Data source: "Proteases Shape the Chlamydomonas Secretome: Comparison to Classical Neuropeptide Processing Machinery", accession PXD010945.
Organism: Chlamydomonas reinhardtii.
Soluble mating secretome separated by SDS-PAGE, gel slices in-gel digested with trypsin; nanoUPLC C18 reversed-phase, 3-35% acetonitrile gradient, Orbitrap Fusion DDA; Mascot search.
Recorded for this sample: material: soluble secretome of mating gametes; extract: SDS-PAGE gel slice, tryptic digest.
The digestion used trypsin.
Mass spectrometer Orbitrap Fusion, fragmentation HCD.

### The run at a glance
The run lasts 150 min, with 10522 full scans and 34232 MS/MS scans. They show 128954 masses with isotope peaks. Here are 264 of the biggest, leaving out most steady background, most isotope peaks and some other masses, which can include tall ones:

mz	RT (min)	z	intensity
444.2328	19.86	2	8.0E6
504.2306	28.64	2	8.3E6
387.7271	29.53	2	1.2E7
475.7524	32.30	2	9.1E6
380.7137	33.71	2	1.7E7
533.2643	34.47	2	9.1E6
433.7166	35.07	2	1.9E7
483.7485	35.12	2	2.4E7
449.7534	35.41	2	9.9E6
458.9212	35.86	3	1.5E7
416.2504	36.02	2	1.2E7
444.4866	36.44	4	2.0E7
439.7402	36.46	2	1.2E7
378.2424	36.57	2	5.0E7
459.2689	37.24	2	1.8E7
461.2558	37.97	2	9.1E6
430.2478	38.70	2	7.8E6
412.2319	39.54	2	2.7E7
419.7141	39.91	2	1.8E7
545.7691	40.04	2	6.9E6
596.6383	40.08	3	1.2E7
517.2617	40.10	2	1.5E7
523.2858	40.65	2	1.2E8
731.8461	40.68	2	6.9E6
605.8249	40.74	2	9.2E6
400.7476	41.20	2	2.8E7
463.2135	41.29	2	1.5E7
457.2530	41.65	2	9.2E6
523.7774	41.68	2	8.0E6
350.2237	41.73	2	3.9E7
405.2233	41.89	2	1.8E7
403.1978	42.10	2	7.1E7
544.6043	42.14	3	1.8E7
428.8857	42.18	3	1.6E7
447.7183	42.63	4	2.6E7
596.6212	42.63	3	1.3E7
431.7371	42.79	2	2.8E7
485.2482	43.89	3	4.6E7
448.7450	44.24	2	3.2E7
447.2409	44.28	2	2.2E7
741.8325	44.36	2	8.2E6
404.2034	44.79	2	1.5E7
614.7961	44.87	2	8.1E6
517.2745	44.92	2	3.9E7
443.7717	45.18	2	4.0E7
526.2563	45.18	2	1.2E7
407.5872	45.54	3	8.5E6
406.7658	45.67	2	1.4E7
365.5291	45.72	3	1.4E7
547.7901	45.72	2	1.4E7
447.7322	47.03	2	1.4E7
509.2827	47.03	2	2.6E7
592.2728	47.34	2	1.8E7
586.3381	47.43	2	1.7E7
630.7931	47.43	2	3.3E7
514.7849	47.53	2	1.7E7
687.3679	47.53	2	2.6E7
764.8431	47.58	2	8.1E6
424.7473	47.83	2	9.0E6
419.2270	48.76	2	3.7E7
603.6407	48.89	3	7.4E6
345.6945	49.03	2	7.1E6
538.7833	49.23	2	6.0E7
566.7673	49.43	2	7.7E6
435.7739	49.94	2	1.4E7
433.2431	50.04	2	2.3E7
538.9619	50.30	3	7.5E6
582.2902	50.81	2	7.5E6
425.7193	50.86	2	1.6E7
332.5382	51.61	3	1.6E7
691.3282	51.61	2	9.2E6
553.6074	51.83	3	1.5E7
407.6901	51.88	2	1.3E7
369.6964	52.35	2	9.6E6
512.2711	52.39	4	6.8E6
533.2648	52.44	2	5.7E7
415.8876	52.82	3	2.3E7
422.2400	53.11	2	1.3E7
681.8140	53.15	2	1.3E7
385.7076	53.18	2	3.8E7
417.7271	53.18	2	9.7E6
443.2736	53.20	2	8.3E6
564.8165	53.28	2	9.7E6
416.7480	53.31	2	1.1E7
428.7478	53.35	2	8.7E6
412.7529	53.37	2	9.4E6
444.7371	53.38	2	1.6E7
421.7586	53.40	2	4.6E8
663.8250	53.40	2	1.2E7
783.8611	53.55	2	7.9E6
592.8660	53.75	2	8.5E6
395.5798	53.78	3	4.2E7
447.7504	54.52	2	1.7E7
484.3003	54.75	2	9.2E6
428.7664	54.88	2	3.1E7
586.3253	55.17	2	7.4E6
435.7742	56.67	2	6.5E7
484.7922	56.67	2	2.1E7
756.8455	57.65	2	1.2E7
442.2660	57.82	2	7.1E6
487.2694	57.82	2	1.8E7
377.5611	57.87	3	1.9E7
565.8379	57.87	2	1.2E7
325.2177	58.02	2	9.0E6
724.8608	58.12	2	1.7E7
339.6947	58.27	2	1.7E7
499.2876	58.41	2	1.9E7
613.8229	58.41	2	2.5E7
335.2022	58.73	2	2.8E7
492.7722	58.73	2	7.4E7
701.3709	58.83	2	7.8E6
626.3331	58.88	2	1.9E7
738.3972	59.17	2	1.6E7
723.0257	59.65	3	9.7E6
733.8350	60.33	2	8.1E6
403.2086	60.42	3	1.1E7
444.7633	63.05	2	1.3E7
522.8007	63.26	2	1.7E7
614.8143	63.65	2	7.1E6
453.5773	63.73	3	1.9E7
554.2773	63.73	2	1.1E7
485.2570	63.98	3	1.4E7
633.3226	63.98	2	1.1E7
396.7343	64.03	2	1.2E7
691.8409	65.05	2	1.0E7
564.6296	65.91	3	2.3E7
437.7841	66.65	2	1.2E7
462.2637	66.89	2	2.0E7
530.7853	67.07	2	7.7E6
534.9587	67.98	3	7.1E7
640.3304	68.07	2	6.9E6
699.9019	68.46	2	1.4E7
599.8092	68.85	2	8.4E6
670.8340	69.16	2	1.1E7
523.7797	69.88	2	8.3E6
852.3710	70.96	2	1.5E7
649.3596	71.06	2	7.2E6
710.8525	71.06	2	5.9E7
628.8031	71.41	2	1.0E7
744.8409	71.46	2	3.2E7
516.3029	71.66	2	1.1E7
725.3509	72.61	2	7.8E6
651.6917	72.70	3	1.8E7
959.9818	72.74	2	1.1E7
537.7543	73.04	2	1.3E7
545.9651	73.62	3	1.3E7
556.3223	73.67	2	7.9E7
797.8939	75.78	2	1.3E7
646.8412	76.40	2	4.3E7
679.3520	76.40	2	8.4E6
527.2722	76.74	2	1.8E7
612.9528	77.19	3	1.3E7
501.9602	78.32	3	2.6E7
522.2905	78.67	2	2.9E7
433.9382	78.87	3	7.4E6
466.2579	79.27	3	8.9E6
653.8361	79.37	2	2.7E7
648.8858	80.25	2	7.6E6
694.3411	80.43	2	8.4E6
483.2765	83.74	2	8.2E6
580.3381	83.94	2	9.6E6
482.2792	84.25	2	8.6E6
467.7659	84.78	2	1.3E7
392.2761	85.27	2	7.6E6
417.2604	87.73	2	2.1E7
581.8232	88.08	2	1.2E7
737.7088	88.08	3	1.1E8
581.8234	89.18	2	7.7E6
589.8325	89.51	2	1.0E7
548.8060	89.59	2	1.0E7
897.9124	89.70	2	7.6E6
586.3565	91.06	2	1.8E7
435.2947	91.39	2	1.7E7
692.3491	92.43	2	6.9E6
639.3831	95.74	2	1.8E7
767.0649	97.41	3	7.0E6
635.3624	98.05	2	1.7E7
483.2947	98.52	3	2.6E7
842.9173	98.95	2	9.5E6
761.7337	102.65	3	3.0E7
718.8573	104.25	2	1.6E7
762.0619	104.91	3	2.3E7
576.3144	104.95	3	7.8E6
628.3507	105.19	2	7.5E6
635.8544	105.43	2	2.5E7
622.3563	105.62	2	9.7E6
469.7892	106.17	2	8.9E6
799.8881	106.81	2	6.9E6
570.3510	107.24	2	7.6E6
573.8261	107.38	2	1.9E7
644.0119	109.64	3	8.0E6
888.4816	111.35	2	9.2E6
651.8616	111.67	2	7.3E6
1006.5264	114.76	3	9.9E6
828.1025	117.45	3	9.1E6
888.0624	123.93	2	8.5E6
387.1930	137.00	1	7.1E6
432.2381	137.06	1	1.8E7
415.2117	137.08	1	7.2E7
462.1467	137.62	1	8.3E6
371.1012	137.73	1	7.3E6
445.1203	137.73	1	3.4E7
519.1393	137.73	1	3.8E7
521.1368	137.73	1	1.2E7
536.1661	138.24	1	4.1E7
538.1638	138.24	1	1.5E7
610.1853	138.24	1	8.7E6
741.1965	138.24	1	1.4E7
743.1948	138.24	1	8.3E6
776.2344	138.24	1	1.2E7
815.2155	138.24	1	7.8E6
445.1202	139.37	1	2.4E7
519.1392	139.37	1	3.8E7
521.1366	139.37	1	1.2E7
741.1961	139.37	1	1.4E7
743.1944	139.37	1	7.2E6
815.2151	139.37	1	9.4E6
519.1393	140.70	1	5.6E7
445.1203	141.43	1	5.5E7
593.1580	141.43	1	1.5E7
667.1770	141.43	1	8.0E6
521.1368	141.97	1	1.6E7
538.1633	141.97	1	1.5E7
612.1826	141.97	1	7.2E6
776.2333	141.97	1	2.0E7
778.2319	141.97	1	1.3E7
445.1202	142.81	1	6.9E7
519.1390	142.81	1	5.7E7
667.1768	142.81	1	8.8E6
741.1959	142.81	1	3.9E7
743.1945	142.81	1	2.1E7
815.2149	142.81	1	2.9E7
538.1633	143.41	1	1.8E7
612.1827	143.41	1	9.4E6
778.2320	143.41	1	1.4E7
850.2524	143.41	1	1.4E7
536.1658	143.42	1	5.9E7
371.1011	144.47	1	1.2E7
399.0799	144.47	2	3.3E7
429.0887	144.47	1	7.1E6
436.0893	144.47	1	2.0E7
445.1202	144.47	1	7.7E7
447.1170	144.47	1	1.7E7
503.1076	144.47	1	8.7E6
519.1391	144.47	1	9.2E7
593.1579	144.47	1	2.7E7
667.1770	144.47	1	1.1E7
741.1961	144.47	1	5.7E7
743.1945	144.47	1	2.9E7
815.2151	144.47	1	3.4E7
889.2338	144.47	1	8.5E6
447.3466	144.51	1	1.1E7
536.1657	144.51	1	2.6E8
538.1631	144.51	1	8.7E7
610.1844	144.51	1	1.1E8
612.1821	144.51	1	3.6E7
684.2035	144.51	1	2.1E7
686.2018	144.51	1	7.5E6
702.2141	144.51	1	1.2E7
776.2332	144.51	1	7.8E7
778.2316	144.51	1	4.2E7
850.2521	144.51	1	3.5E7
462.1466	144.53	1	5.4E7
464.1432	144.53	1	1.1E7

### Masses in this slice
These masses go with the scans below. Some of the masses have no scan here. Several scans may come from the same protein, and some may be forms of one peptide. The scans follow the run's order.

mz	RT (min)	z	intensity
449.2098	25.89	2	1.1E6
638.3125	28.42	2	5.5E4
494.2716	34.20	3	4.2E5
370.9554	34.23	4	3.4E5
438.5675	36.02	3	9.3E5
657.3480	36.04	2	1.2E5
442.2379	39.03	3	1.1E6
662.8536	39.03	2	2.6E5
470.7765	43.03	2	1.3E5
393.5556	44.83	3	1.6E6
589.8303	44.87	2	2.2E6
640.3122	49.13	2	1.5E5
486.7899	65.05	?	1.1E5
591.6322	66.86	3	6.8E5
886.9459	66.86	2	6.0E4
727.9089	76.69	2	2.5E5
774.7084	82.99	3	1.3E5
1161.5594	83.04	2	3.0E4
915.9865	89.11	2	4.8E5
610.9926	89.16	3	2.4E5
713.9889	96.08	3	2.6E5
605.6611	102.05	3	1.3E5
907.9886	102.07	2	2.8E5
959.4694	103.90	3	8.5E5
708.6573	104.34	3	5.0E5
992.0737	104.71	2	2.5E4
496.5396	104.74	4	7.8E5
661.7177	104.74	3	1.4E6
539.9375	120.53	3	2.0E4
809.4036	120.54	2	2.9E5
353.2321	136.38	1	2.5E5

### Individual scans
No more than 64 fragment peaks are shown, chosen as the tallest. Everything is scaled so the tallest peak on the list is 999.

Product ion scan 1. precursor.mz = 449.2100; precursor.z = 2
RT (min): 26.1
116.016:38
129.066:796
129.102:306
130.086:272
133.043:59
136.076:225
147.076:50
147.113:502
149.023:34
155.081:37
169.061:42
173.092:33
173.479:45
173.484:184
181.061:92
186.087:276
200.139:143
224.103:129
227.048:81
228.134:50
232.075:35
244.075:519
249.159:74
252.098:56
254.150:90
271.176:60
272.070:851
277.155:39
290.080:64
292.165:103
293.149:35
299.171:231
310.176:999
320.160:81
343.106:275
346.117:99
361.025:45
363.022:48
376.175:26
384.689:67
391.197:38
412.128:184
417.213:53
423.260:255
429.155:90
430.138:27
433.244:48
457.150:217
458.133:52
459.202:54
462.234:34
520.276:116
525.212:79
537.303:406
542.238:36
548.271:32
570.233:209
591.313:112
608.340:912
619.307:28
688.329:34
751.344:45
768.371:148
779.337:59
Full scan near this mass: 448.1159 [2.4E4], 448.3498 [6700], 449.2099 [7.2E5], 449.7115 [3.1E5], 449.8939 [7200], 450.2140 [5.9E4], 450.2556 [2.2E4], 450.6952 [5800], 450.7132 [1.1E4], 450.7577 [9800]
ID: EC(cam)ANIYK
Confidence: 0.99
Interpreted peaks: 310.18 is y(2), 608.34 is y(5), 272.07 is b(2)-18, 147.11 is y(1), 537.30 is y(4), 129.10 is y(1)-18, 186.09 is internal AN, 343.11 is b(3)-18, 130.09 is y(1)-17, 423.26 is y(3), 299.17 is internal ANI, 136.08 is imm(Y), 457.15 is b(4)-18, 570.23 is b(5)-18, 768.37 is y(6), 200.14 is internal NI-28, 520.28 is y(4)-17, 591.31 is y(5)-17, 292.17 is y(2)-18, 346.12 is internal C(cam)AN, 249.16 is internal IY-28, 384.69 is y(6)(2+), 290.08 is b(2), 133.04 is imm(C(cam)), 459.20 is internal C(cam)ANI, 458.13 is b(4)-17, 228.13 is internal NI, 751.34 is y(6)-17, 277.16 is internal IY, 391.20 is internal NIY, 232.08 is internal C(cam)A, 293.15 is y(2)-17, 462.23 is internal ANIY, 376.18 is y(6)-17(2+)

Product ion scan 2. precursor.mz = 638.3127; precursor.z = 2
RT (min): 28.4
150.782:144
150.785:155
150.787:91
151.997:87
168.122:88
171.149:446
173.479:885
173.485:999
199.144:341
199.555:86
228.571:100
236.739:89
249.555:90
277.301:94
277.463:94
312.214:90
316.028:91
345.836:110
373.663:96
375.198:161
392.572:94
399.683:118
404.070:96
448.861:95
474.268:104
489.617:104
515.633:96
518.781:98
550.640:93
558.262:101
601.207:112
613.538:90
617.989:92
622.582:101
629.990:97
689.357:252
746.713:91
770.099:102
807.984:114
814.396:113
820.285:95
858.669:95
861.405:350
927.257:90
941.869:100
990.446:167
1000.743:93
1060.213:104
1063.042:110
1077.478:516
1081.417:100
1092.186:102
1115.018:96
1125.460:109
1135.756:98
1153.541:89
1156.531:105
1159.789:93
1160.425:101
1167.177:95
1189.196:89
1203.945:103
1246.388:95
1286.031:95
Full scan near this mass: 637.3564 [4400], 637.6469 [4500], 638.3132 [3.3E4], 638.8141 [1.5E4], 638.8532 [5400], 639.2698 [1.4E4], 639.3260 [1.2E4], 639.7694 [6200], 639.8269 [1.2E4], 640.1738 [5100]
ID: VVSEGDGSAVAER
Confidence: 0.99
Interpreted peaks: 1077.48 is y(11), 171.15 is a(2), 861.41 is y(9), 199.14 is b(2), 689.36 is y(7), 990.45 is y(10), 375.20 is y(3), 474.27 is y(4)

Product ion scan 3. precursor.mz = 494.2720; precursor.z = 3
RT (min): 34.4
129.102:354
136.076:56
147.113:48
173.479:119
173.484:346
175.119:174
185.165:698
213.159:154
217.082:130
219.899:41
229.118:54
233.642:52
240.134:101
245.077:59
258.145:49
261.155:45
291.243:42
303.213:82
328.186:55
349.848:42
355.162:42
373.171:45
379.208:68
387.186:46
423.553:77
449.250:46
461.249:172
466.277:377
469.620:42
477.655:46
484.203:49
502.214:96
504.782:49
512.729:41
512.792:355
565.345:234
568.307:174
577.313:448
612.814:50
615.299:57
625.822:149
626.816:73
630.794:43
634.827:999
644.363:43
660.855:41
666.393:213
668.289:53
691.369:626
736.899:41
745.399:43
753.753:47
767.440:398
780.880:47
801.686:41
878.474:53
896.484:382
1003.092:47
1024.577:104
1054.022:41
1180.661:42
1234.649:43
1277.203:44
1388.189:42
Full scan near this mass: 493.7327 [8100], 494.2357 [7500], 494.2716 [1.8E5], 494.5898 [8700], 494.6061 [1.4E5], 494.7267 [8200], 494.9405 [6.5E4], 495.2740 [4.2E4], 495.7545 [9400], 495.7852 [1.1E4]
ID: VLDEKETTVYKR
Confidence: 0.99
Interpreted peaks: 634.83 is y(10)(2+), 185.17 is a(2), 691.37 is y(11)(2+), 577.31 is y(9)(2+), 767.44 is y(6), 896.48 is y(7), 466.28 is y(3), 512.79 is y(8)(2+), 565.35 is y(4), 666.39 is y(5), 175.12 is y(1), 461.25 is y(11)(3+), 213.16 is b(2), 625.82 is y(10)-18(2+), 217.08 is internal DE-28, 1024.58 is y(8), 240.13 is internal EK-18, 502.21 is internal DEKE, 303.21 is y(2), 423.55 is y(10)(3+), 245.08 is internal DE, 136.08 is imm(Y), 328.19 is b(3), 229.12 is internal LD, 878.47 is y(7)-18, 233.64 is y(3)(2+), 258.15 is internal EK, 449.25 is y(3)-17, 387.19 is internal EKE, 373.17 is internal DEK, 355.16 is internal DEK-18

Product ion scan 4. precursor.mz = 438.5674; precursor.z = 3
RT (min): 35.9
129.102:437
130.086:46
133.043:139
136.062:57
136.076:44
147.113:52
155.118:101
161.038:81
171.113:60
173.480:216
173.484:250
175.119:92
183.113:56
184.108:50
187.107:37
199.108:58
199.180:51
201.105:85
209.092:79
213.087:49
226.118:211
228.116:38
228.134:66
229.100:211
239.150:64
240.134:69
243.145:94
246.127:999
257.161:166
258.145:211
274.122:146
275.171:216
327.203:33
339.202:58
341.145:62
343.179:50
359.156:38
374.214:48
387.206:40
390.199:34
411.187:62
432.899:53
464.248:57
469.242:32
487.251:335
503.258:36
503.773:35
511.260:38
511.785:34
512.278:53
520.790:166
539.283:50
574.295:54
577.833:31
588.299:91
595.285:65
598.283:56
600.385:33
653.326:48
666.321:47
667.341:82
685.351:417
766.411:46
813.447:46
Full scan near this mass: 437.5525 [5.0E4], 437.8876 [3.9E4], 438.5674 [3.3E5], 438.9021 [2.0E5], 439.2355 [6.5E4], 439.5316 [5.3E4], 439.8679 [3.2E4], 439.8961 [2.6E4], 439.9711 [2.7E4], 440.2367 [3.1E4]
ID: C(cam)ILNKPTPDQK
Confidence: 0.99
Interpreted peaks: 246.13 is a(2), 129.10 is y(1)-18, 685.35 is y(6), 487.25 is y(4), 275.17 is y(2), 258.15 is y(2)-17, 257.16 is y(2)-18, 520.79 is y(9)(2+), 274.12 is b(2), 133.04 is a(1), 243.15 is internal NK, 588.30 is y(5), 667.34 is y(6)-18, 228.13 is internal LN, 411.19 is internal PTPD, 341.15 is internal PDQ, 171.11 is internal PT-28, 199.11 is internal PT, 464.25 is y(8)(2+), 512.28 is y(9)-17(2+), 147.11 is y(1), 343.18 is y(6)(2+), 213.09 is internal PD, 130.09 is y(1)-17, 813.45 is y(7), 387.21 is b(3), 511.26 is b(9)-18(2+), 390.20 is y(3), 511.79 is y(9)-18(2+), 327.20 is internal KPT, 469.24 is y(4)-18

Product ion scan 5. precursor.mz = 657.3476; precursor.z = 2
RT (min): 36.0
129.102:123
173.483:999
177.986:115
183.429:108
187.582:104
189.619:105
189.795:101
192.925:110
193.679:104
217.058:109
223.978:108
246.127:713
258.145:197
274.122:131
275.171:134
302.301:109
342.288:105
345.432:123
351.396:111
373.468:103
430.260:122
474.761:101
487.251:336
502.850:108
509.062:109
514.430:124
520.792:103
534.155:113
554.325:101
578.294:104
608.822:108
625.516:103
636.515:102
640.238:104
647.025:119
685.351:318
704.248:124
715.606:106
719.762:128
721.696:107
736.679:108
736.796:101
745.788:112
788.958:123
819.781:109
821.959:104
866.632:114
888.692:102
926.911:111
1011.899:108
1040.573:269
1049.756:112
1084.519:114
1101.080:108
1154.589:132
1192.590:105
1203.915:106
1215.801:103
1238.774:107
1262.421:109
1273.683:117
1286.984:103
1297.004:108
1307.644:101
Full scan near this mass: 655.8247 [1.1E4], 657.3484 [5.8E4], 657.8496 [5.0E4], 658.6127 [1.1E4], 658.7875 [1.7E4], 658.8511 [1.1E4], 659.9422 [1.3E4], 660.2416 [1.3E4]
The same neutral mass as scan 4, at another charge and at about the same time. The peaks in common include scan 4's b(2), y(2), y(4), y(6) and y(9)(2+).
ID: C(cam)ILNKPTPDQK
Confidence: 0.90
Interpreted peaks: 246.13 is a(2), 487.25 is y(4), 685.35 is y(6), 1040.57 is y(9), 258.15 is y(2)-17, 275.17 is y(2), 274.12 is b(2), 129.10 is y(1)-18, 520.79 is y(9)(2+)

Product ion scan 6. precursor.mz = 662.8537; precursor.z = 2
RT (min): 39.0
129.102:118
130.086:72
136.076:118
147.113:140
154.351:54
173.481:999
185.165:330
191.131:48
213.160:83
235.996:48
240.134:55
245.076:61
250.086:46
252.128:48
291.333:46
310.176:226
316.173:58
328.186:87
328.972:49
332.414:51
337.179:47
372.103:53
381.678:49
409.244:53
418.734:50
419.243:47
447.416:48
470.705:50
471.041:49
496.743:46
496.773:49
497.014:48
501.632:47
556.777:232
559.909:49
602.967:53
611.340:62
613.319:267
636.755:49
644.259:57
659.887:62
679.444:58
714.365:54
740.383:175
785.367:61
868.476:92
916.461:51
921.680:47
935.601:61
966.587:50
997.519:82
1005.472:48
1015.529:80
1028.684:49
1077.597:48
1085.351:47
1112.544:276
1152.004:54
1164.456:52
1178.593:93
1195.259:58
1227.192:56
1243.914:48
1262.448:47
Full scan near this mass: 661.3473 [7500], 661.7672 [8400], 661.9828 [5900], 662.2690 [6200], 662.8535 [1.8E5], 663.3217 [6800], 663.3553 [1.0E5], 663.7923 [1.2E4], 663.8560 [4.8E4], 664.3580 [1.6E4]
Compared with scan 3, this peptide measures about 156.10 Da lighter. Recurring here: that scan's b(2) and b(3). Moved by the same mass: that scan's y(2) to 147.11 (y(1) here), y(3) to 310.18 (y(2) here), y(4) to 409.24 (y(3) here), y(6) to 611.34 (y(5) here), y(7) to 740.38 (y(6) here).
ID: VLDEKETTVYK
Confidence: 0.99
Interpreted peaks: 185.17 is a(2), 1112.54 is y(9), 613.32 is y(10)(2+), 556.78 is y(9)(2+), 310.18 is y(2), 740.38 is y(6), 147.11 is y(1), 129.10 is y(1)-18, 136.08 is imm(Y), 1178.59 is b(10), 868.48 is y(7), 328.19 is b(3), 213.16 is b(2), 997.52 is y(8), 1015.53 is b(9), 130.09 is y(1)-17, 611.34 is y(5), 245.08 is internal DE, 714.37 is b(6), 409.24 is y(3), 916.46 is b(8)

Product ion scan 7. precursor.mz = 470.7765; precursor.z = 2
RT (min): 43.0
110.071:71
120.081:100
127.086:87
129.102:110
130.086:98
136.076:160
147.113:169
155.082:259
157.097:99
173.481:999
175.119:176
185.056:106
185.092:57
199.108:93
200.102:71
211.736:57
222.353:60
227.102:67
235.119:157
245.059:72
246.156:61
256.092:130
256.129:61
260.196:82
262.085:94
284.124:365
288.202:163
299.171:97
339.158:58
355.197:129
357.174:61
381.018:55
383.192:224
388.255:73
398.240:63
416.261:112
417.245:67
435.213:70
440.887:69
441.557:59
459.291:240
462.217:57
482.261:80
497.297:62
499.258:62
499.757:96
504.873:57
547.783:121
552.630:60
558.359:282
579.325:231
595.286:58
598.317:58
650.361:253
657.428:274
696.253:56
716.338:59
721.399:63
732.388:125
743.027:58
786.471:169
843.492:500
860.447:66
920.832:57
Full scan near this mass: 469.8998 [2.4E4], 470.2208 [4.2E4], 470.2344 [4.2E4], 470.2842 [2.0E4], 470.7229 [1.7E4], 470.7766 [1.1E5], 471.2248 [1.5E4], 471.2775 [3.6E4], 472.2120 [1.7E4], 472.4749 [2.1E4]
ID: PGEVVAQIK
Confidence: 0.99
Interpreted peaks: 843.49 is y(8), 284.12 is b(3), 558.36 is y(5), 657.43 is y(6), 155.08 is b(2), 459.29 is y(4), 383.19 is b(4), 147.11 is y(1), 786.47 is y(7), 355.20 is a(4), 129.10 is y(1)-18, 130.09 is y(1)-17, 299.17 is internal VAQ, 127.09 is a(2), 260.20 is y(2), 482.26 is b(5), 388.26 is y(3), 398.24 is internal VVAQ, 256.13 is a(3)

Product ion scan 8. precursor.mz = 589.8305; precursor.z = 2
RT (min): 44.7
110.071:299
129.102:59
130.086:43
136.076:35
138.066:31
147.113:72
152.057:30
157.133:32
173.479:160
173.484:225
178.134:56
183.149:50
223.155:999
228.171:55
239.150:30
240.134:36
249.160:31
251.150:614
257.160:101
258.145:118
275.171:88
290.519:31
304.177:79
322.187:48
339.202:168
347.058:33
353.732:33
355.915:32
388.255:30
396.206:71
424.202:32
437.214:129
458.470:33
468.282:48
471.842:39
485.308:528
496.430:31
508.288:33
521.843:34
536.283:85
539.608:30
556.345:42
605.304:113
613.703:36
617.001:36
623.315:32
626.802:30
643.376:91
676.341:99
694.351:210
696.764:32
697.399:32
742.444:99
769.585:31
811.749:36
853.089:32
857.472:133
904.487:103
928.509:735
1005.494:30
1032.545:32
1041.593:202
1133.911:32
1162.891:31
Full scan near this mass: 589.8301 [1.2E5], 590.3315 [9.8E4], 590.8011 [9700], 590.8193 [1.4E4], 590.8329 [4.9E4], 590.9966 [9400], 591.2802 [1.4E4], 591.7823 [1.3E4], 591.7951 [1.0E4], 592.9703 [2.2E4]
ID: HIADVSAPLQK
Confidence: 0.99
Interpreted peaks: 223.16 is a(2), 928.51 is y(9), 251.15 is b(2), 485.31 is y(4), 110.07 is imm(H), 694.35 is b(7), 1041.59 is y(10), 339.20 is internal PLQ, 857.47 is y(8), 437.21 is b(4), 258.15 is y(2)-17, 605.30 is b(6)-18, 904.49 is b(9), 257.16 is y(2)-18, 676.34 is b(7)-18, 742.44 is y(7), 643.38 is y(6), 275.17 is y(2), 536.28 is b(5), 304.18 is b(3)-18, 147.11 is y(1), 396.21 is b(8)(2+), 129.10 is y(1)-18, 468.28 is y(4)-17, 322.19 is b(3), 130.09 is y(1)-17, 556.35 is y(5), 508.29 is a(5), 1032.55 is b(10), 623.32 is b(6), 388.26 is y(3)

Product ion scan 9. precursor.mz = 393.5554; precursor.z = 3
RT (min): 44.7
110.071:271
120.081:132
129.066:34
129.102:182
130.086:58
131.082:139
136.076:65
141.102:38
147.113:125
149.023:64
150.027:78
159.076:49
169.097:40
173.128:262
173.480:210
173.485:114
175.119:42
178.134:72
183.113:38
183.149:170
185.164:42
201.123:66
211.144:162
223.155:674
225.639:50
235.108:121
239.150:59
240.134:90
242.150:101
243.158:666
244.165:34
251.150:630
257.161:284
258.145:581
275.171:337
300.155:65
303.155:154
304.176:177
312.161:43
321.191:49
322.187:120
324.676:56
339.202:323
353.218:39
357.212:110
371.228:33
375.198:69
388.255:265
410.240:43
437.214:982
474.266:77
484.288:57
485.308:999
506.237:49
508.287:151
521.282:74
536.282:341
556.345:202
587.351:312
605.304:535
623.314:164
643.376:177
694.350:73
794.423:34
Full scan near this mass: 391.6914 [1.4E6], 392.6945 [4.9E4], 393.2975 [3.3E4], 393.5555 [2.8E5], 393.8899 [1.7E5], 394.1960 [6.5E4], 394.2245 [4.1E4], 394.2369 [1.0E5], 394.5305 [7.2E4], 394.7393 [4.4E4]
The same neutral mass as scan 8, in a different charge state and at about the same time. The peaks in common include scan 8's b(6), b(7), y(1), y(2), y(3), y(4), y(5) and y(6).
ID: HIADVSAPLQK
Confidence: 0.99
Interpreted peaks: 485.31 is y(4), 437.21 is b(4), 223.16 is a(2), 243.16 is y(4)(2+), 251.15 is b(2), 258.15 is y(2)-17, 605.30 is b(6)-18, 536.28 is b(5), 275.17 is y(2), 339.20 is internal PLQ, 257.16 is y(2)-18, 110.07 is imm(H), 388.26 is y(3), 556.35 is y(5), 129.10 is y(1)-18, 304.18 is b(3)-18, 643.38 is y(6), 183.15 is internal PL-28, 623.31 is b(6), 211.14 is internal PL, 303.16 is b(6)-18(2+), 508.29 is a(5), 131.08 is internal SA-28, 147.11 is y(1), 322.19 is b(3), 242.15 is internal LQ, 694.35 is b(7), 300.16 is internal IAD, 130.09 is y(1)-17, 159.08 is internal SA, 312.16 is b(6)(2+), 410.24 is internal APLQ, 169.10 is internal AP, 141.10 is internal AP-28, 371.23 is y(3)-17

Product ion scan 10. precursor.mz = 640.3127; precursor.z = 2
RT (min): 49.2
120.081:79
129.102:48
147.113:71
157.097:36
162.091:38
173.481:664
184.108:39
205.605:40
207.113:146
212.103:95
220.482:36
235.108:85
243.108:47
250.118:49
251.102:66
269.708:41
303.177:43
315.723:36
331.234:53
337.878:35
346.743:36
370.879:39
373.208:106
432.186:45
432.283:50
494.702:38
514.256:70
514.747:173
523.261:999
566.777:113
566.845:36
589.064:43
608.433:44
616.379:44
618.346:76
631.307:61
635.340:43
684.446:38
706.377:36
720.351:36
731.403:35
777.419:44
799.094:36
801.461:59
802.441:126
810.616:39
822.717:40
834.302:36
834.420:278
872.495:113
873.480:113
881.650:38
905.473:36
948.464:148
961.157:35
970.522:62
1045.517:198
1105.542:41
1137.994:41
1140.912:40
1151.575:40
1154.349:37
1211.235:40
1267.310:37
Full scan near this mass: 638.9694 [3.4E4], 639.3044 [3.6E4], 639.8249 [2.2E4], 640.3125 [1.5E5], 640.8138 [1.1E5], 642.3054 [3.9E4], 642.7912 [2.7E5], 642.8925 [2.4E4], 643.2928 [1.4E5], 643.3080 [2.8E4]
ID: FSPNSEDATALK
Confidence: 0.99
Interpreted peaks: 523.26 is y(10)(2+), 834.42 is y(8), 1045.52 is y(10), 514.75 is y(10)-17(2+), 948.46 is y(9), 207.11 is a(2), 566.78 is y(11)(2+), 212.10 is internal PN, 235.11 is b(2), 120.08 is imm(F), 618.35 is y(6), 147.11 is y(1), 514.26 is y(10)-18(2+), 631.31 is parent-18(2+), 331.23 is y(3), 432.28 is y(4), 129.10 is y(1)-18, 184.11 is internal PN-28

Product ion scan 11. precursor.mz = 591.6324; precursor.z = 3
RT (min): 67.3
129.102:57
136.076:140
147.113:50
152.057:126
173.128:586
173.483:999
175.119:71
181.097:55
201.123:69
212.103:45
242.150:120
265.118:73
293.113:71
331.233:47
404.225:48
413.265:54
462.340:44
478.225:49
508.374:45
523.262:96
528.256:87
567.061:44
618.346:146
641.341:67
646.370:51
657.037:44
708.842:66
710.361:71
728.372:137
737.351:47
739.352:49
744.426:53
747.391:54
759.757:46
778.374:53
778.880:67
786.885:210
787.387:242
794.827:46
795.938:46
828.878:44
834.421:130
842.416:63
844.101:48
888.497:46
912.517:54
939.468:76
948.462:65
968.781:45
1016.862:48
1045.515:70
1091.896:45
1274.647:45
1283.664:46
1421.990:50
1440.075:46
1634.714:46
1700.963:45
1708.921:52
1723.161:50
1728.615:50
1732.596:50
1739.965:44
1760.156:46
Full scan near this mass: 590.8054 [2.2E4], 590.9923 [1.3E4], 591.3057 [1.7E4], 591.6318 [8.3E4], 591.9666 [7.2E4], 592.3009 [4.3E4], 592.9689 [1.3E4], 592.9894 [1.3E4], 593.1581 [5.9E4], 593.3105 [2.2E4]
Compared with scan 10, this peptide measures about 493.26 Da heavier. Recurring here: scan 10's y(1), y(3), y(6), y(8), y(9), y(10) and y(10)(2+). Shifted by that mass: scan 10's b(2) to 728.37 (b(7) here).
ID: SIVGHFSPNSEDATALK
Confidence: 0.99
Interpreted peaks: 173.13 is a(2), 787.39 is y(15)(2+) 13C, 786.89 is y(15)(2+), 618.35 is y(6), 728.37 is b(7), 834.42 is y(8), 523.26 is y(10)(2+), 939.47 is b(9), 710.36 is b(7)-18, 1045.52 is y(10), 201.12 is b(2), 778.88 is y(15)-17(2+) 13C, 641.34 is b(6), 708.84 is y(13)(2+), 948.46 is y(9), 129.10 is y(1)-18, 747.39 is y(7), 778.37 is y(15)-17(2+), 147.11 is y(1), 331.23 is y(3), 737.35 is y(14)(2+)

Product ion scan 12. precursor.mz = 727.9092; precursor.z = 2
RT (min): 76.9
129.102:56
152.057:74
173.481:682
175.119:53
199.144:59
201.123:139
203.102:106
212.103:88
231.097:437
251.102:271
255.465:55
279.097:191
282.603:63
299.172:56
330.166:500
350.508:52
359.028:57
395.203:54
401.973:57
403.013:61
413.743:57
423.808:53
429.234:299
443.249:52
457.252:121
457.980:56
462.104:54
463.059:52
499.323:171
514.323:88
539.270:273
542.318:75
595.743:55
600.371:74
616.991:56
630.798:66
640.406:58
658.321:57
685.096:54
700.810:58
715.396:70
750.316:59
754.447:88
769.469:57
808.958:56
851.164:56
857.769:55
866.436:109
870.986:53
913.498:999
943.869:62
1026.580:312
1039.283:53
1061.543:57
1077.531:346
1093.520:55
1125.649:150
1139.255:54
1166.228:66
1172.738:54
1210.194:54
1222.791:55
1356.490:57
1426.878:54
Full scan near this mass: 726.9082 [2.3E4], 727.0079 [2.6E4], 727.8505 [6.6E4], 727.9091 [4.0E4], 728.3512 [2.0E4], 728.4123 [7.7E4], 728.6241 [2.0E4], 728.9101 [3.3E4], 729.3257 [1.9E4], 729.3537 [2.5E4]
ID: TEVVLPTDTPIAAK
Confidence: 0.99
Interpreted peaks: 913.50 is y(9), 330.17 is b(3), 231.10 is b(2), 1026.58 is y(10), 429.23 is b(4), 499.32 is y(5), 1125.65 is y(11), 201.12 is y(2)-17, 457.25 is y(9)(2+), 203.10 is a(2), 514.32 is a(5), 542.32 is b(5), 600.37 is y(6), 715.40 is y(7), 199.14 is internal VV, 129.10 is y(1)-18

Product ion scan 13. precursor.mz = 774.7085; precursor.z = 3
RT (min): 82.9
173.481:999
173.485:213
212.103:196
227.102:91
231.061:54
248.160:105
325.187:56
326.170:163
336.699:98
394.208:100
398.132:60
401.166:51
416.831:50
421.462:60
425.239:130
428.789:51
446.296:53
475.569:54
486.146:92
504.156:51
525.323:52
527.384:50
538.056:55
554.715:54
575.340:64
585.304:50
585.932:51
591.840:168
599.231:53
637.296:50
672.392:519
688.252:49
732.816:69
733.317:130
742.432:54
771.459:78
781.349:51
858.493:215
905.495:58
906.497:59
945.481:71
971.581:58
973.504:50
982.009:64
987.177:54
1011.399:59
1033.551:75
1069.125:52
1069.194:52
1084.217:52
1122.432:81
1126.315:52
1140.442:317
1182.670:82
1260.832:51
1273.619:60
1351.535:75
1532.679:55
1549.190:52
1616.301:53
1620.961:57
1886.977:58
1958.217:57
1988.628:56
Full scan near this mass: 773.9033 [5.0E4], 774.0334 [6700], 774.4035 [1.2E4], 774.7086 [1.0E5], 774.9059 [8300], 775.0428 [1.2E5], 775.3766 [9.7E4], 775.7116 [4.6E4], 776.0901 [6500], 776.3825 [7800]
ID: (ac)-SDDGSIEHQEPNLSVPEVVTK
Confidence: 0.99
Interpreted peaks: 672.39 is y(6), 1140.44 is b(10), 858.49 is y(8), 591.84 is y(11)(2+), 326.17 is internal VPE, 425.24 is internal VPEV, 248.16 is y(2), 336.70 is y(6)(2+), 486.15 is b(5)-18, 1182.67 is y(11), 1122.43 is b(10)-18, 771.46 is y(7), 1351.54 is b(12), 732.82 is b(13)(2+), 982.01 is y(18)(2+), 575.34 is y(5), 1011.40 is b(9), 971.58 is y(9), 325.19 is internal PNL, 599.23 is b(6)-18, 446.30 is y(4), 504.16 is b(5), 973.50 is y(18)-17(2+)

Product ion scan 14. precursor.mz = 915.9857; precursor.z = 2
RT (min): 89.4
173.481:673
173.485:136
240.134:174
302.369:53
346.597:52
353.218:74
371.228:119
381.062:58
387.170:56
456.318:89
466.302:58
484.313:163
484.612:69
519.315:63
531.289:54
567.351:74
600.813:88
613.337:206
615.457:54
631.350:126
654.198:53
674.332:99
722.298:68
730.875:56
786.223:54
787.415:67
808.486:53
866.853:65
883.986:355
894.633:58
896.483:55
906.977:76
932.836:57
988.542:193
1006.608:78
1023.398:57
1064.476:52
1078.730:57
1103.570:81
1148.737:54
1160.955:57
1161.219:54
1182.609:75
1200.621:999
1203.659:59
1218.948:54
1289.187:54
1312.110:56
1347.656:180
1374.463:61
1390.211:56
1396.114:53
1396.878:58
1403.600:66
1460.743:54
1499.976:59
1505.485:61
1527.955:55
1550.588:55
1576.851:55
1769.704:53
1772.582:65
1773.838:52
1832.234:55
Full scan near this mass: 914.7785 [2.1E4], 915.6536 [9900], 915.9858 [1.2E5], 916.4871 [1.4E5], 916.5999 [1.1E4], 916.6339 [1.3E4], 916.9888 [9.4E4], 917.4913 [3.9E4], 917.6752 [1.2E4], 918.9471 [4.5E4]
ID: GTVLLM(ox)PN(deam)GSSIITSAPR
Confidence: 0.90
Interpreted peaks: 1200.62 is y(12), 883.99 is parent-64(2+), 613.34 is b(6)-18, 988.54 is y(10), 1347.66 is y(13), 240.13 is b(3)-18, 484.31 is b(5), 631.35 is b(6), 371.23 is b(4), 674.33 is y(13)(2+), 456.32 is a(5), 600.81 is y(12)(2+), 1103.57 is y(11), 906.98 is parent-18(2+), 1182.61 is y(12)-18, 353.22 is b(4)-18, 567.35 is b(6)-64, 787.42 is y(15)(2+), 466.30 is b(5)-18, 730.88 is y(14)(2+), 531.29 is y(5), 1460.74 is y(14)

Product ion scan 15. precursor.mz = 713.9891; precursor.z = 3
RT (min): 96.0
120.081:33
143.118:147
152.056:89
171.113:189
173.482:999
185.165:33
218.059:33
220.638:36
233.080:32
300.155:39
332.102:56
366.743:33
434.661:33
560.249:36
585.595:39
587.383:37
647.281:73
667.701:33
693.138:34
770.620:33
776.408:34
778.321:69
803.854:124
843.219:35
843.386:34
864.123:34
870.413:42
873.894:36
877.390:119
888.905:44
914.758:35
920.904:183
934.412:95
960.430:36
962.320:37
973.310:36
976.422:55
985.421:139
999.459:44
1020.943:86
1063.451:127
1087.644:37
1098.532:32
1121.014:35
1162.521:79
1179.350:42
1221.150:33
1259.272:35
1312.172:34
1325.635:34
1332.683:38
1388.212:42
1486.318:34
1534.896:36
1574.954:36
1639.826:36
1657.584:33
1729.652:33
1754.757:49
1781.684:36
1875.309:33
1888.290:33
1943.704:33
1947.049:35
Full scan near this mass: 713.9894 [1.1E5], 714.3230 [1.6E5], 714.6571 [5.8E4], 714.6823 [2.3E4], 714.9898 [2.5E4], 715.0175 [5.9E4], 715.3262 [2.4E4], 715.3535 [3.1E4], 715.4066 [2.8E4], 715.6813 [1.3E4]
ID: VAESFGC(cam)NLVEGVMSHEM(ox)K
Confidence: 0.99
Interpreted peaks: 171.11 is b(2), 920.90 is y(16)(2+), 143.12 is a(2), 985.42 is y(17)(2+), 1063.45 is y(9), 803.85 is y(14)(2+), 877.39 is y(7), 934.41 is y(8), 1020.94 is y(18)(2+), 1162.52 is y(10), 647.28 is y(5), 778.32 is y(6), 332.10 is internal GC(cam)N, 976.42 is y(17)-18(2+), 999.46 is y(9)-64, 888.91 is y(16)-64(2+), 870.41 is y(8)-64, 300.16 is b(3), 560.25 is y(4), 960.43 is b(9)-18, 120.08 is imm(F)

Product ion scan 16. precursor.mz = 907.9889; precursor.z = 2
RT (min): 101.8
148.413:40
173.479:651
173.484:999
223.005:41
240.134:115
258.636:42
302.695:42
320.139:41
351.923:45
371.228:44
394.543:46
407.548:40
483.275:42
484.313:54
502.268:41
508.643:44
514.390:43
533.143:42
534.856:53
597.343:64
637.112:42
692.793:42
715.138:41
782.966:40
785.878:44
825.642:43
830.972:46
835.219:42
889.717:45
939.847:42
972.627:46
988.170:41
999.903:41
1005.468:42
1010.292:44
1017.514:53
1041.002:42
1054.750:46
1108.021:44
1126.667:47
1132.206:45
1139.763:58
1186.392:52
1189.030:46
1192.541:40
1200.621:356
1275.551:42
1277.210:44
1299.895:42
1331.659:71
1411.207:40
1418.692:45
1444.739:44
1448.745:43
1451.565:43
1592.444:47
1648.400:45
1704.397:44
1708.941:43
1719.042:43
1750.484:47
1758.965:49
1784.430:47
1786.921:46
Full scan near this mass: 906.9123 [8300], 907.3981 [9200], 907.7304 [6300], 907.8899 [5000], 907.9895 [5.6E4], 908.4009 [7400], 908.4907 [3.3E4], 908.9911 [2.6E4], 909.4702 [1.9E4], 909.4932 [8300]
Relative to scan 14, the neutral mass is about 15.99 Da lighter. The peaks in common include that scan's b(4), b(5) and y(12). Moved by the same mass: that scan's y(13) to 1331.66, y(14) to 1444.74.
ID: GTVLLMPN(deam)GSSIITSAPR
Confidence: 0.50
Interpreted peaks: 1200.62 is y(12), 240.13 is b(3)-18, 1331.66 is y(13), 597.34 is b(6)-18, 484.31 is b(5), 371.23 is b(4), 1444.74 is y(14)

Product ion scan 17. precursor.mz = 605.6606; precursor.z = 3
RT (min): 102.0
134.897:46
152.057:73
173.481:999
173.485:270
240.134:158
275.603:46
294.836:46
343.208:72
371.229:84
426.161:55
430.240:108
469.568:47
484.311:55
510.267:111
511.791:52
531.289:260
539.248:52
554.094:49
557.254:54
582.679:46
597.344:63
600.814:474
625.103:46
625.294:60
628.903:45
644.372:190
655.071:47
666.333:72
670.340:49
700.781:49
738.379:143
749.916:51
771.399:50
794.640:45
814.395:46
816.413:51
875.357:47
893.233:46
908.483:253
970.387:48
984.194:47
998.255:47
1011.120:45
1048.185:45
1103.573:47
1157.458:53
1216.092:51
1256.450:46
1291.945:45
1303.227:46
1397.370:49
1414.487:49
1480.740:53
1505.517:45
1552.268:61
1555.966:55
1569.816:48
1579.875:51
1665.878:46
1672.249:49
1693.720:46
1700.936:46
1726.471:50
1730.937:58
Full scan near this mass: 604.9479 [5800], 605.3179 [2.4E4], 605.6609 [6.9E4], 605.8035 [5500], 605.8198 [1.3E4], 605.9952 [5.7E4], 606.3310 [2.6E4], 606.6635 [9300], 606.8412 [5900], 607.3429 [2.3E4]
Compared with scan 14, this peptide measures about 16.00 Da lighter. The peaks in common include that scan's b(4), b(5), y(5), y(11) and y(12)(2+). Moved by the same mass, divided by the ion's charge: scan 14's y(13)(2+) to 666.33.
ID: GTVLLMPN(deam)GSSIITSAPR
Confidence: 0.85
Interpreted peaks: 600.81 is y(12)(2+), 531.29 is y(5), 644.37 is y(6), 240.13 is b(3)-18, 430.24 is y(4), 371.23 is b(4), 343.21 is y(3), 666.33 is y(13)(2+), 597.34 is b(6)-18, 484.31 is b(5), 557.25 is internal PN(deam)GSSI, 1103.57 is y(11)

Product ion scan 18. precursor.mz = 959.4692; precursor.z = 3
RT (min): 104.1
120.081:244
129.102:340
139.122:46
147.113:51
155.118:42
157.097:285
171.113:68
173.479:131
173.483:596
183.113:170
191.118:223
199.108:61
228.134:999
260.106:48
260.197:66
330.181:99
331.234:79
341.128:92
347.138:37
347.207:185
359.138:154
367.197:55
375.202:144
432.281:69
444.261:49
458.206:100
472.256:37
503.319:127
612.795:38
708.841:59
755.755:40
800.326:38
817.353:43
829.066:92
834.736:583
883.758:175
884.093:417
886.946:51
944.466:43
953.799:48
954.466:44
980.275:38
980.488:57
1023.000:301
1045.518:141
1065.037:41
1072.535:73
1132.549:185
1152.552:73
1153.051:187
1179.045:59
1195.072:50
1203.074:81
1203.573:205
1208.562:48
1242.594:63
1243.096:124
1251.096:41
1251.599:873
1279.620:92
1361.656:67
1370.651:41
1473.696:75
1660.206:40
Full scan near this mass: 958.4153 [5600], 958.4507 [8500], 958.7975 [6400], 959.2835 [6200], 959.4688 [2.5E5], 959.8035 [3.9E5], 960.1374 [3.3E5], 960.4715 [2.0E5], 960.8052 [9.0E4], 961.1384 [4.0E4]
Relative to scan 11, this peptide measures about 1103.51 Da heavier. Shared peaks include that scan's y(1), y(3), y(10) and y(13)(2+).
ID: GVAFPTC(cam)VSANSIVGHFSPNSEDATALK
Confidence: 0.99
Interpreted peaks: 228.13 is b(3), 1251.60 is y(24)(2+), 884.09 is y(25)(3+) 13C, 129.10 is a(2), 1023.00 is y(20)(2+), 157.10 is b(2), 120.08 is imm(F), 1203.57 is y(23)(2+) 13C, 1153.05 is y(22)(2+) 13C, 1132.55 is y(11), 347.21 is a(4), 883.76 is y(25)(3+), 359.14 is internal PTC(cam), 375.20 is b(4), 1045.52 is y(10), 503.32 is y(5), 1243.10 is y(24)-17(2+), 458.21 is internal PTC(cam)V, 1279.62 is y(12), 341.13 is internal PTC(cam)-18, 1203.07 is y(23)(2+), 331.23 is y(3), 1473.70 is y(14), 1072.54 is y(21)(2+), 1152.55 is y(22)(2+), 432.28 is y(4), 171.11 is internal VA, 260.20 is y(2), 1242.59 is y(24)-18(2+), 199.11 is internal PT, 708.84 is y(13)(2+), 147.11 is y(1), 886.95 is y(17)(2+), 444.26 is a(5), 260.11 is internal C(cam)V, 953.80 is parent-17(3+), 347.14 is internal C(cam)VS, 472.26 is b(5)

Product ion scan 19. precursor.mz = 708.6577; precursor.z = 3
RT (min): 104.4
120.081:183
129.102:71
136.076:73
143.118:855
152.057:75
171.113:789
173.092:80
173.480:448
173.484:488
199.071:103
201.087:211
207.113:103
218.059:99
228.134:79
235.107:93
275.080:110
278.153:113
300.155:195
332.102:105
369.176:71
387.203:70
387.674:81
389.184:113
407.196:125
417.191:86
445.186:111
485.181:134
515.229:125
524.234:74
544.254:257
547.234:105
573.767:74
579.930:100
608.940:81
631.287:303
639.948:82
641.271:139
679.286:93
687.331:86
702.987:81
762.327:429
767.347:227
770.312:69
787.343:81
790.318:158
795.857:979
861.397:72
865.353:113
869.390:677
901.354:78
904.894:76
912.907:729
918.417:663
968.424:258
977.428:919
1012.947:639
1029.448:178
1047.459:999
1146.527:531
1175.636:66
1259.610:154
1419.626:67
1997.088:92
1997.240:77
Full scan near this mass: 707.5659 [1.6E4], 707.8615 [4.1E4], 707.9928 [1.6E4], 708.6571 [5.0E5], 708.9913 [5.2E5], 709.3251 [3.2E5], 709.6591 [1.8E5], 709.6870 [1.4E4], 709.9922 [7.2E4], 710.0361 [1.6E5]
Against scan 15, the neutral mass is about 15.99 Da lighter. Recurring here: scan 15's b(2) and b(3). Shifted by that mass: that scan's y(4) to 544.25, y(5) to 631.29, y(6) to 762.33, y(7) to 861.40, y(8) to 918.42.
ID: VAESFGC(cam)NLVEGVMSHEMK
Confidence: 0.99
Interpreted peaks: 1047.46 is y(9), 795.86 is y(14)(2+), 977.43 is y(17)(2+), 143.12 is a(2), 171.11 is b(2), 912.91 is y(16)(2+), 869.39 is y(15)(2+), 918.42 is y(8), 1012.95 is y(18)(2+), 1146.53 is y(10), 762.33 is y(6), 631.29 is y(5), 968.42 is y(17)-18(2+), 544.25 is y(4), 767.35 is y(13)(2+), 201.09 is internal AE, 300.16 is b(3), 120.08 is imm(F), 1029.45 is y(9)-18, 1259.61 is y(11), 485.18 is internal MSHE, 407.20 is y(3), 515.23 is y(9)-18(2+), 389.18 is y(3)-18, 278.15 is y(2), 865.35 is b(8), 445.19 is internal GC(cam)NL, 275.08 is internal C(cam)N, 332.10 is internal GC(cam)N, 207.11 is internal SF-28, 218.06 is internal GC(cam), 235.11 is internal SF, 687.33 is y(12)(2+), 702.99 is parent-17(3+), 608.94 is y(16)(3+), 787.34 is y(14)-17(2+), 173.09 is internal AE-28, 228.13 is internal NL, 573.77 is y(10)(2+), 524.23 is y(9)(2+), 861.40 is y(7), 129.10 is y(1)-18, 369.18 is b(4)-18

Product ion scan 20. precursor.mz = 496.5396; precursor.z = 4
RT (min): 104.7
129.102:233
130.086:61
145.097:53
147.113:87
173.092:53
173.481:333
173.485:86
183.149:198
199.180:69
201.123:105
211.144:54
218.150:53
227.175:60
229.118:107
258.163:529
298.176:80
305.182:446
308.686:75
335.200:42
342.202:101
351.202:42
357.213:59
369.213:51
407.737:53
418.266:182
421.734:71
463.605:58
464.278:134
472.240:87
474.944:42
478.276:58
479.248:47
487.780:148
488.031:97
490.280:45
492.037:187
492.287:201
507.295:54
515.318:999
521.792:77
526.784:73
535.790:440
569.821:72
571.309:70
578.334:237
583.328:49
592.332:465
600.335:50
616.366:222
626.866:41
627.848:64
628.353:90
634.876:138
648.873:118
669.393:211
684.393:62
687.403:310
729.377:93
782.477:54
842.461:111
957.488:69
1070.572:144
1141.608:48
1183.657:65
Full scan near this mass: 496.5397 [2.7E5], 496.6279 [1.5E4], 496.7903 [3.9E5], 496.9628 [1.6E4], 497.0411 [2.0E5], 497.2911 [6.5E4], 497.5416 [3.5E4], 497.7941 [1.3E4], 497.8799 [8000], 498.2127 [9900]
ID: KVEDKEILDLLATPISAK
Confidence: 0.99
Interpreted peaks: 515.32 is y(5), 258.16 is y(5)(2+), 592.33 is b(10)(2+), 305.18 is y(3), 535.79 is b(9)(2+), 687.40 is y(7), 129.10 is y(1)-18, 616.37 is y(6), 669.39 is y(7)-18, 492.29 is parent-17(4+), 492.04 is parent-18(4+), 418.27 is y(4), 1070.57 is b(9), 648.87 is b(11)(2+), 842.46 is b(7), 229.12 is internal VE, 201.12 is y(2)-17, 342.20 is internal ILD, 729.38 is b(6), 472.24 is b(4), 147.11 is y(1), 298.18 is internal PIS, 308.69 is y(6)(2+), 526.78 is b(9)-18(2+), 421.73 is b(7)(2+), 199.18 is internal IL-28, 1183.66 is b(10), 684.39 is b(12)(2+), 130.09 is y(1)-17, 227.18 is internal IL, 357.21 is b(3), 478.28 is b(8)(2+), 211.14 is b(2)-17, 782.48 is y(8)-18, 218.15 is y(2), 145.10 is internal AT-28, 173.09 is internal AT, 369.21 is internal PISA, 600.34 is b(5), 583.33 is b(10)-18(2+), 490.28 is b(13)(3+), 335.20 is y(7)-18(2+)

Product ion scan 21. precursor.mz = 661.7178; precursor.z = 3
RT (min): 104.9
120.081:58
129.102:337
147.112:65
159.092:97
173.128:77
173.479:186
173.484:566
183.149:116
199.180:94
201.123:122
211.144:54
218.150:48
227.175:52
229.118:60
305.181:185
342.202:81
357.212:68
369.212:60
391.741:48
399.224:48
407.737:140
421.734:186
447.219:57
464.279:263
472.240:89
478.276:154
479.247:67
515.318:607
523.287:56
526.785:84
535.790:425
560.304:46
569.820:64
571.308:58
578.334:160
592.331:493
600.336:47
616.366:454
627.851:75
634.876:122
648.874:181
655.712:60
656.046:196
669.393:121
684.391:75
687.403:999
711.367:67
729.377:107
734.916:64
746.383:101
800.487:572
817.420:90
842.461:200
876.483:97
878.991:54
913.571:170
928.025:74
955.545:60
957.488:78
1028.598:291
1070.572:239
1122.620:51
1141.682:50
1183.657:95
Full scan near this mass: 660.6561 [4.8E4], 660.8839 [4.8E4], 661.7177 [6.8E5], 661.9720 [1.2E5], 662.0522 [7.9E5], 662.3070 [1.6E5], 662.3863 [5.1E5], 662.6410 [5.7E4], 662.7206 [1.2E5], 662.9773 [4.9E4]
Same neutral mass as scan 20, in a different charge state and at about the same time. Recurring here: that scan's b(11)(2+), b(12)(2+), y(1), y(2), y(3), y(5), y(6) and y(7).
ID: KVEDKEILDLLATPISAK
Confidence: 0.99
Interpreted peaks: 687.40 is y(7), 515.32 is y(5), 800.49 is y(8), 592.33 is b(10)(2+), 616.37 is y(6), 535.79 is b(9)(2+), 129.10 is y(1)-18, 1028.60 is y(10), 1070.57 is b(9), 842.46 is b(7), 656.05 is parent-17(3+), 421.73 is b(7)(2+), 305.18 is y(3), 648.87 is b(11)(2+), 913.57 is y(9), 478.28 is b(8)(2+), 201.12 is y(2)-17, 669.39 is y(7)-18, 729.38 is b(6), 1183.66 is b(10), 199.18 is internal IL-28, 472.24 is b(4), 526.79 is b(9)-18(2+), 342.20 is internal ILD, 684.39 is b(12)(2+), 928.03 is y(17)(2+), 357.21 is b(3), 711.37 is b(6)-18, 147.11 is y(1), 734.92 is b(13)(2+), 369.21 is internal PISA, 229.12 is internal VE, 655.71 is parent-18(3+), 955.55 is b(8), 211.14 is b(2)-17, 227.18 is internal IL, 1141.68 is y(11), 399.22 is internal TPIS, 391.74 is y(8)-18(2+), 218.15 is y(2), 600.34 is b(5)

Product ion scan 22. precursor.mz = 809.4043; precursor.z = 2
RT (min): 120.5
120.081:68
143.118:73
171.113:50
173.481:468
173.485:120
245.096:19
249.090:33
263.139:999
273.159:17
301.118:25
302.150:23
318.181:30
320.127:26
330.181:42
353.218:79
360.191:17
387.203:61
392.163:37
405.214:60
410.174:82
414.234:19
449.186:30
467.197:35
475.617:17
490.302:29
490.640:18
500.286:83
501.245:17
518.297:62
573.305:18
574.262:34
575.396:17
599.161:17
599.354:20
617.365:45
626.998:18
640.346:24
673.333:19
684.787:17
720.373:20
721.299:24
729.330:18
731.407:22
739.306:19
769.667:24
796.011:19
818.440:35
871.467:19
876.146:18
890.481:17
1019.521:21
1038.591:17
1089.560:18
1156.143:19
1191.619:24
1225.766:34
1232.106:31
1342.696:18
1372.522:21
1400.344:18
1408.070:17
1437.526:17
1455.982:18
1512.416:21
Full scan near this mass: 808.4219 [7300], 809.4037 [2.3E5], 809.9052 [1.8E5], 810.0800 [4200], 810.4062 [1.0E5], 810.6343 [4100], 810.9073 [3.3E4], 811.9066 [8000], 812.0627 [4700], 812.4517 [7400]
ID: AVFSLVNSAFATM(ox)PF
Confidence: 0.99
Interpreted peaks: 263.14 is y(2), 500.29 is b(5)-18, 410.17 is y(3), 143.12 is a(2), 120.08 is imm(F), 518.30 is b(5), 387.20 is b(4)-18, 405.21 is b(4), 171.11 is b(2), 617.37 is b(6), 392.16 is y(3)-18, 467.20 is internal FATM(ox), 818.44 is b(8), 249.09 is internal TM(ox), 318.18 is b(3), 490.30 is a(5), 320.13 is internal ATM(ox), 731.41 is b(7), 1019.52 is b(10)-17, 599.35 is b(6)-18, 871.47 is b(9)-18, 245.10 is internal M(ox)P, 414.23 is internal SLVN, 729.33 is y(6)

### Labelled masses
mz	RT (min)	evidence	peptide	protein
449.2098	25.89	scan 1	EC(cam)ANIYK	Peptidase M24 domain-containing protein (A8JAW4)
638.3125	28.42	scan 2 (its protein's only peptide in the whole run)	VVSEGDGSAVAER	Alcohol dehydrogenase-like N-terminal domain-containing protein (A0A2K3DR99) (rests on one peptide)
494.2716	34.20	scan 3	VLDEKETTVYKR	Peptidase M24 domain-containing protein (A8JAW4)
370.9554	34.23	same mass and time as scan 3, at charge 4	VLDEKETTVYKR	Peptidase M24 domain-containing protein (A8JAW4)
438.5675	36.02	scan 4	C(cam)ILNKPTPDQK	Peptidase M24 domain-containing protein (A8JAW4)
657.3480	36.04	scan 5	C(cam)ILNKPTPDQK	Peptidase M24 domain-containing protein (A8JAW4)
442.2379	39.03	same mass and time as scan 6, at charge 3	VLDEKETTVYK	Peptidase M24 domain-containing protein (A8JAW4)
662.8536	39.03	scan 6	VLDEKETTVYK	Peptidase M24 domain-containing protein (A8JAW4)
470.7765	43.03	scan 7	PGEVVAQIK	Peptidase M24 domain-containing protein (A8JAW4)
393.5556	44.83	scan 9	HIADVSAPLQK	Peptidase M24 domain-containing protein (A8JAW4)
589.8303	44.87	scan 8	HIADVSAPLQK	Peptidase M24 domain-containing protein (A8JAW4)
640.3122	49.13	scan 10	FSPNSEDATALK	Peptidase M24 domain-containing protein (A8JAW4)
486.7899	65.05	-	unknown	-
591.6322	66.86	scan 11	SIVGHFSPNSEDATALK	Peptidase M24 domain-containing protein (A8JAW4)
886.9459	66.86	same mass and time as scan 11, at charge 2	SIVGHFSPNSEDATALK	Peptidase M24 domain-containing protein (A8JAW4)
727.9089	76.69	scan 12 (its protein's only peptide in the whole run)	TEVVLPTDTPIAAK	CBM20 domain-containing protein (A0A2K3DEH1) (rests on one peptide)
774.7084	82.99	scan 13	(ac)-SDDGSIEHQEPNLSVPEVVTK	Peptidase M24 domain-containing protein (A8JAW4)
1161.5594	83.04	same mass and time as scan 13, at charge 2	(ac)-SDDGSIEHQEPNLSVPEVVTK	Peptidase M24 domain-containing protein (A8JAW4)
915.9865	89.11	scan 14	GTVLLM(ox)PN(deam)GSSIITSAPR	Peptidase M24 domain-containing protein (A8JAW4)
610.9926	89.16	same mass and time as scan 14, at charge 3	GTVLLM(ox)PN(deam)GSSIITSAPR	Peptidase M24 domain-containing protein (A8JAW4)
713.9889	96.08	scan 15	VAESFGC(cam)NLVEGVMSHEM(ox)K	Peptidase M24 domain-containing protein (A8JAW4)
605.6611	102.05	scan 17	GTVLLMPN(deam)GSSIITSAPR	Peptidase M24 domain-containing protein (A8JAW4)
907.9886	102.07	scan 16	GTVLLMPN(deam)GSSIITSAPR (uncertain)	Peptidase M24 domain-containing protein (A8JAW4), if the peptide is right
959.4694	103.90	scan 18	GVAFPTC(cam)VSANSIVGHFSPNSEDATALK	Peptidase M24 domain-containing protein (A8JAW4)
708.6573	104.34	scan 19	VAESFGC(cam)NLVEGVMSHEMK	Peptidase M24 domain-containing protein (A8JAW4)
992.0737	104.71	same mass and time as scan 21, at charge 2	KVEDKEILDLLATPISAK	Peptidase M24 domain-containing protein (A8JAW4)
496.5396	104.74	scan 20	KVEDKEILDLLATPISAK	Peptidase M24 domain-containing protein (A8JAW4)
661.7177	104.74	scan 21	KVEDKEILDLLATPISAK	Peptidase M24 domain-containing protein (A8JAW4)
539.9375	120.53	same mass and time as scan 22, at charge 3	AVFSLVNSAFATM(ox)PF	Peptidase M24 domain-containing protein (A8JAW4)
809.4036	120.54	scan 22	AVFSLVNSAFATM(ox)PF	Peptidase M24 domain-containing protein (A8JAW4)
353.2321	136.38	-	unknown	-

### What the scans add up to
- Scans 1, 3, 4, 5, 6, 7, 8, 9, 10, 11, 13, 14, 15, 17, 18, 19, 20, 21 and 22: 14 peptides of Peptidase M24 domain-containing protein (CHLRE_13g604650v5, A8JAW4). These scans cover residues 2-22, 61-67, 74-101, 159-188, 197-207, 234-245, 260-274, 318-344 and 352-369 of its 387 residues. Scan 16 may belong here too.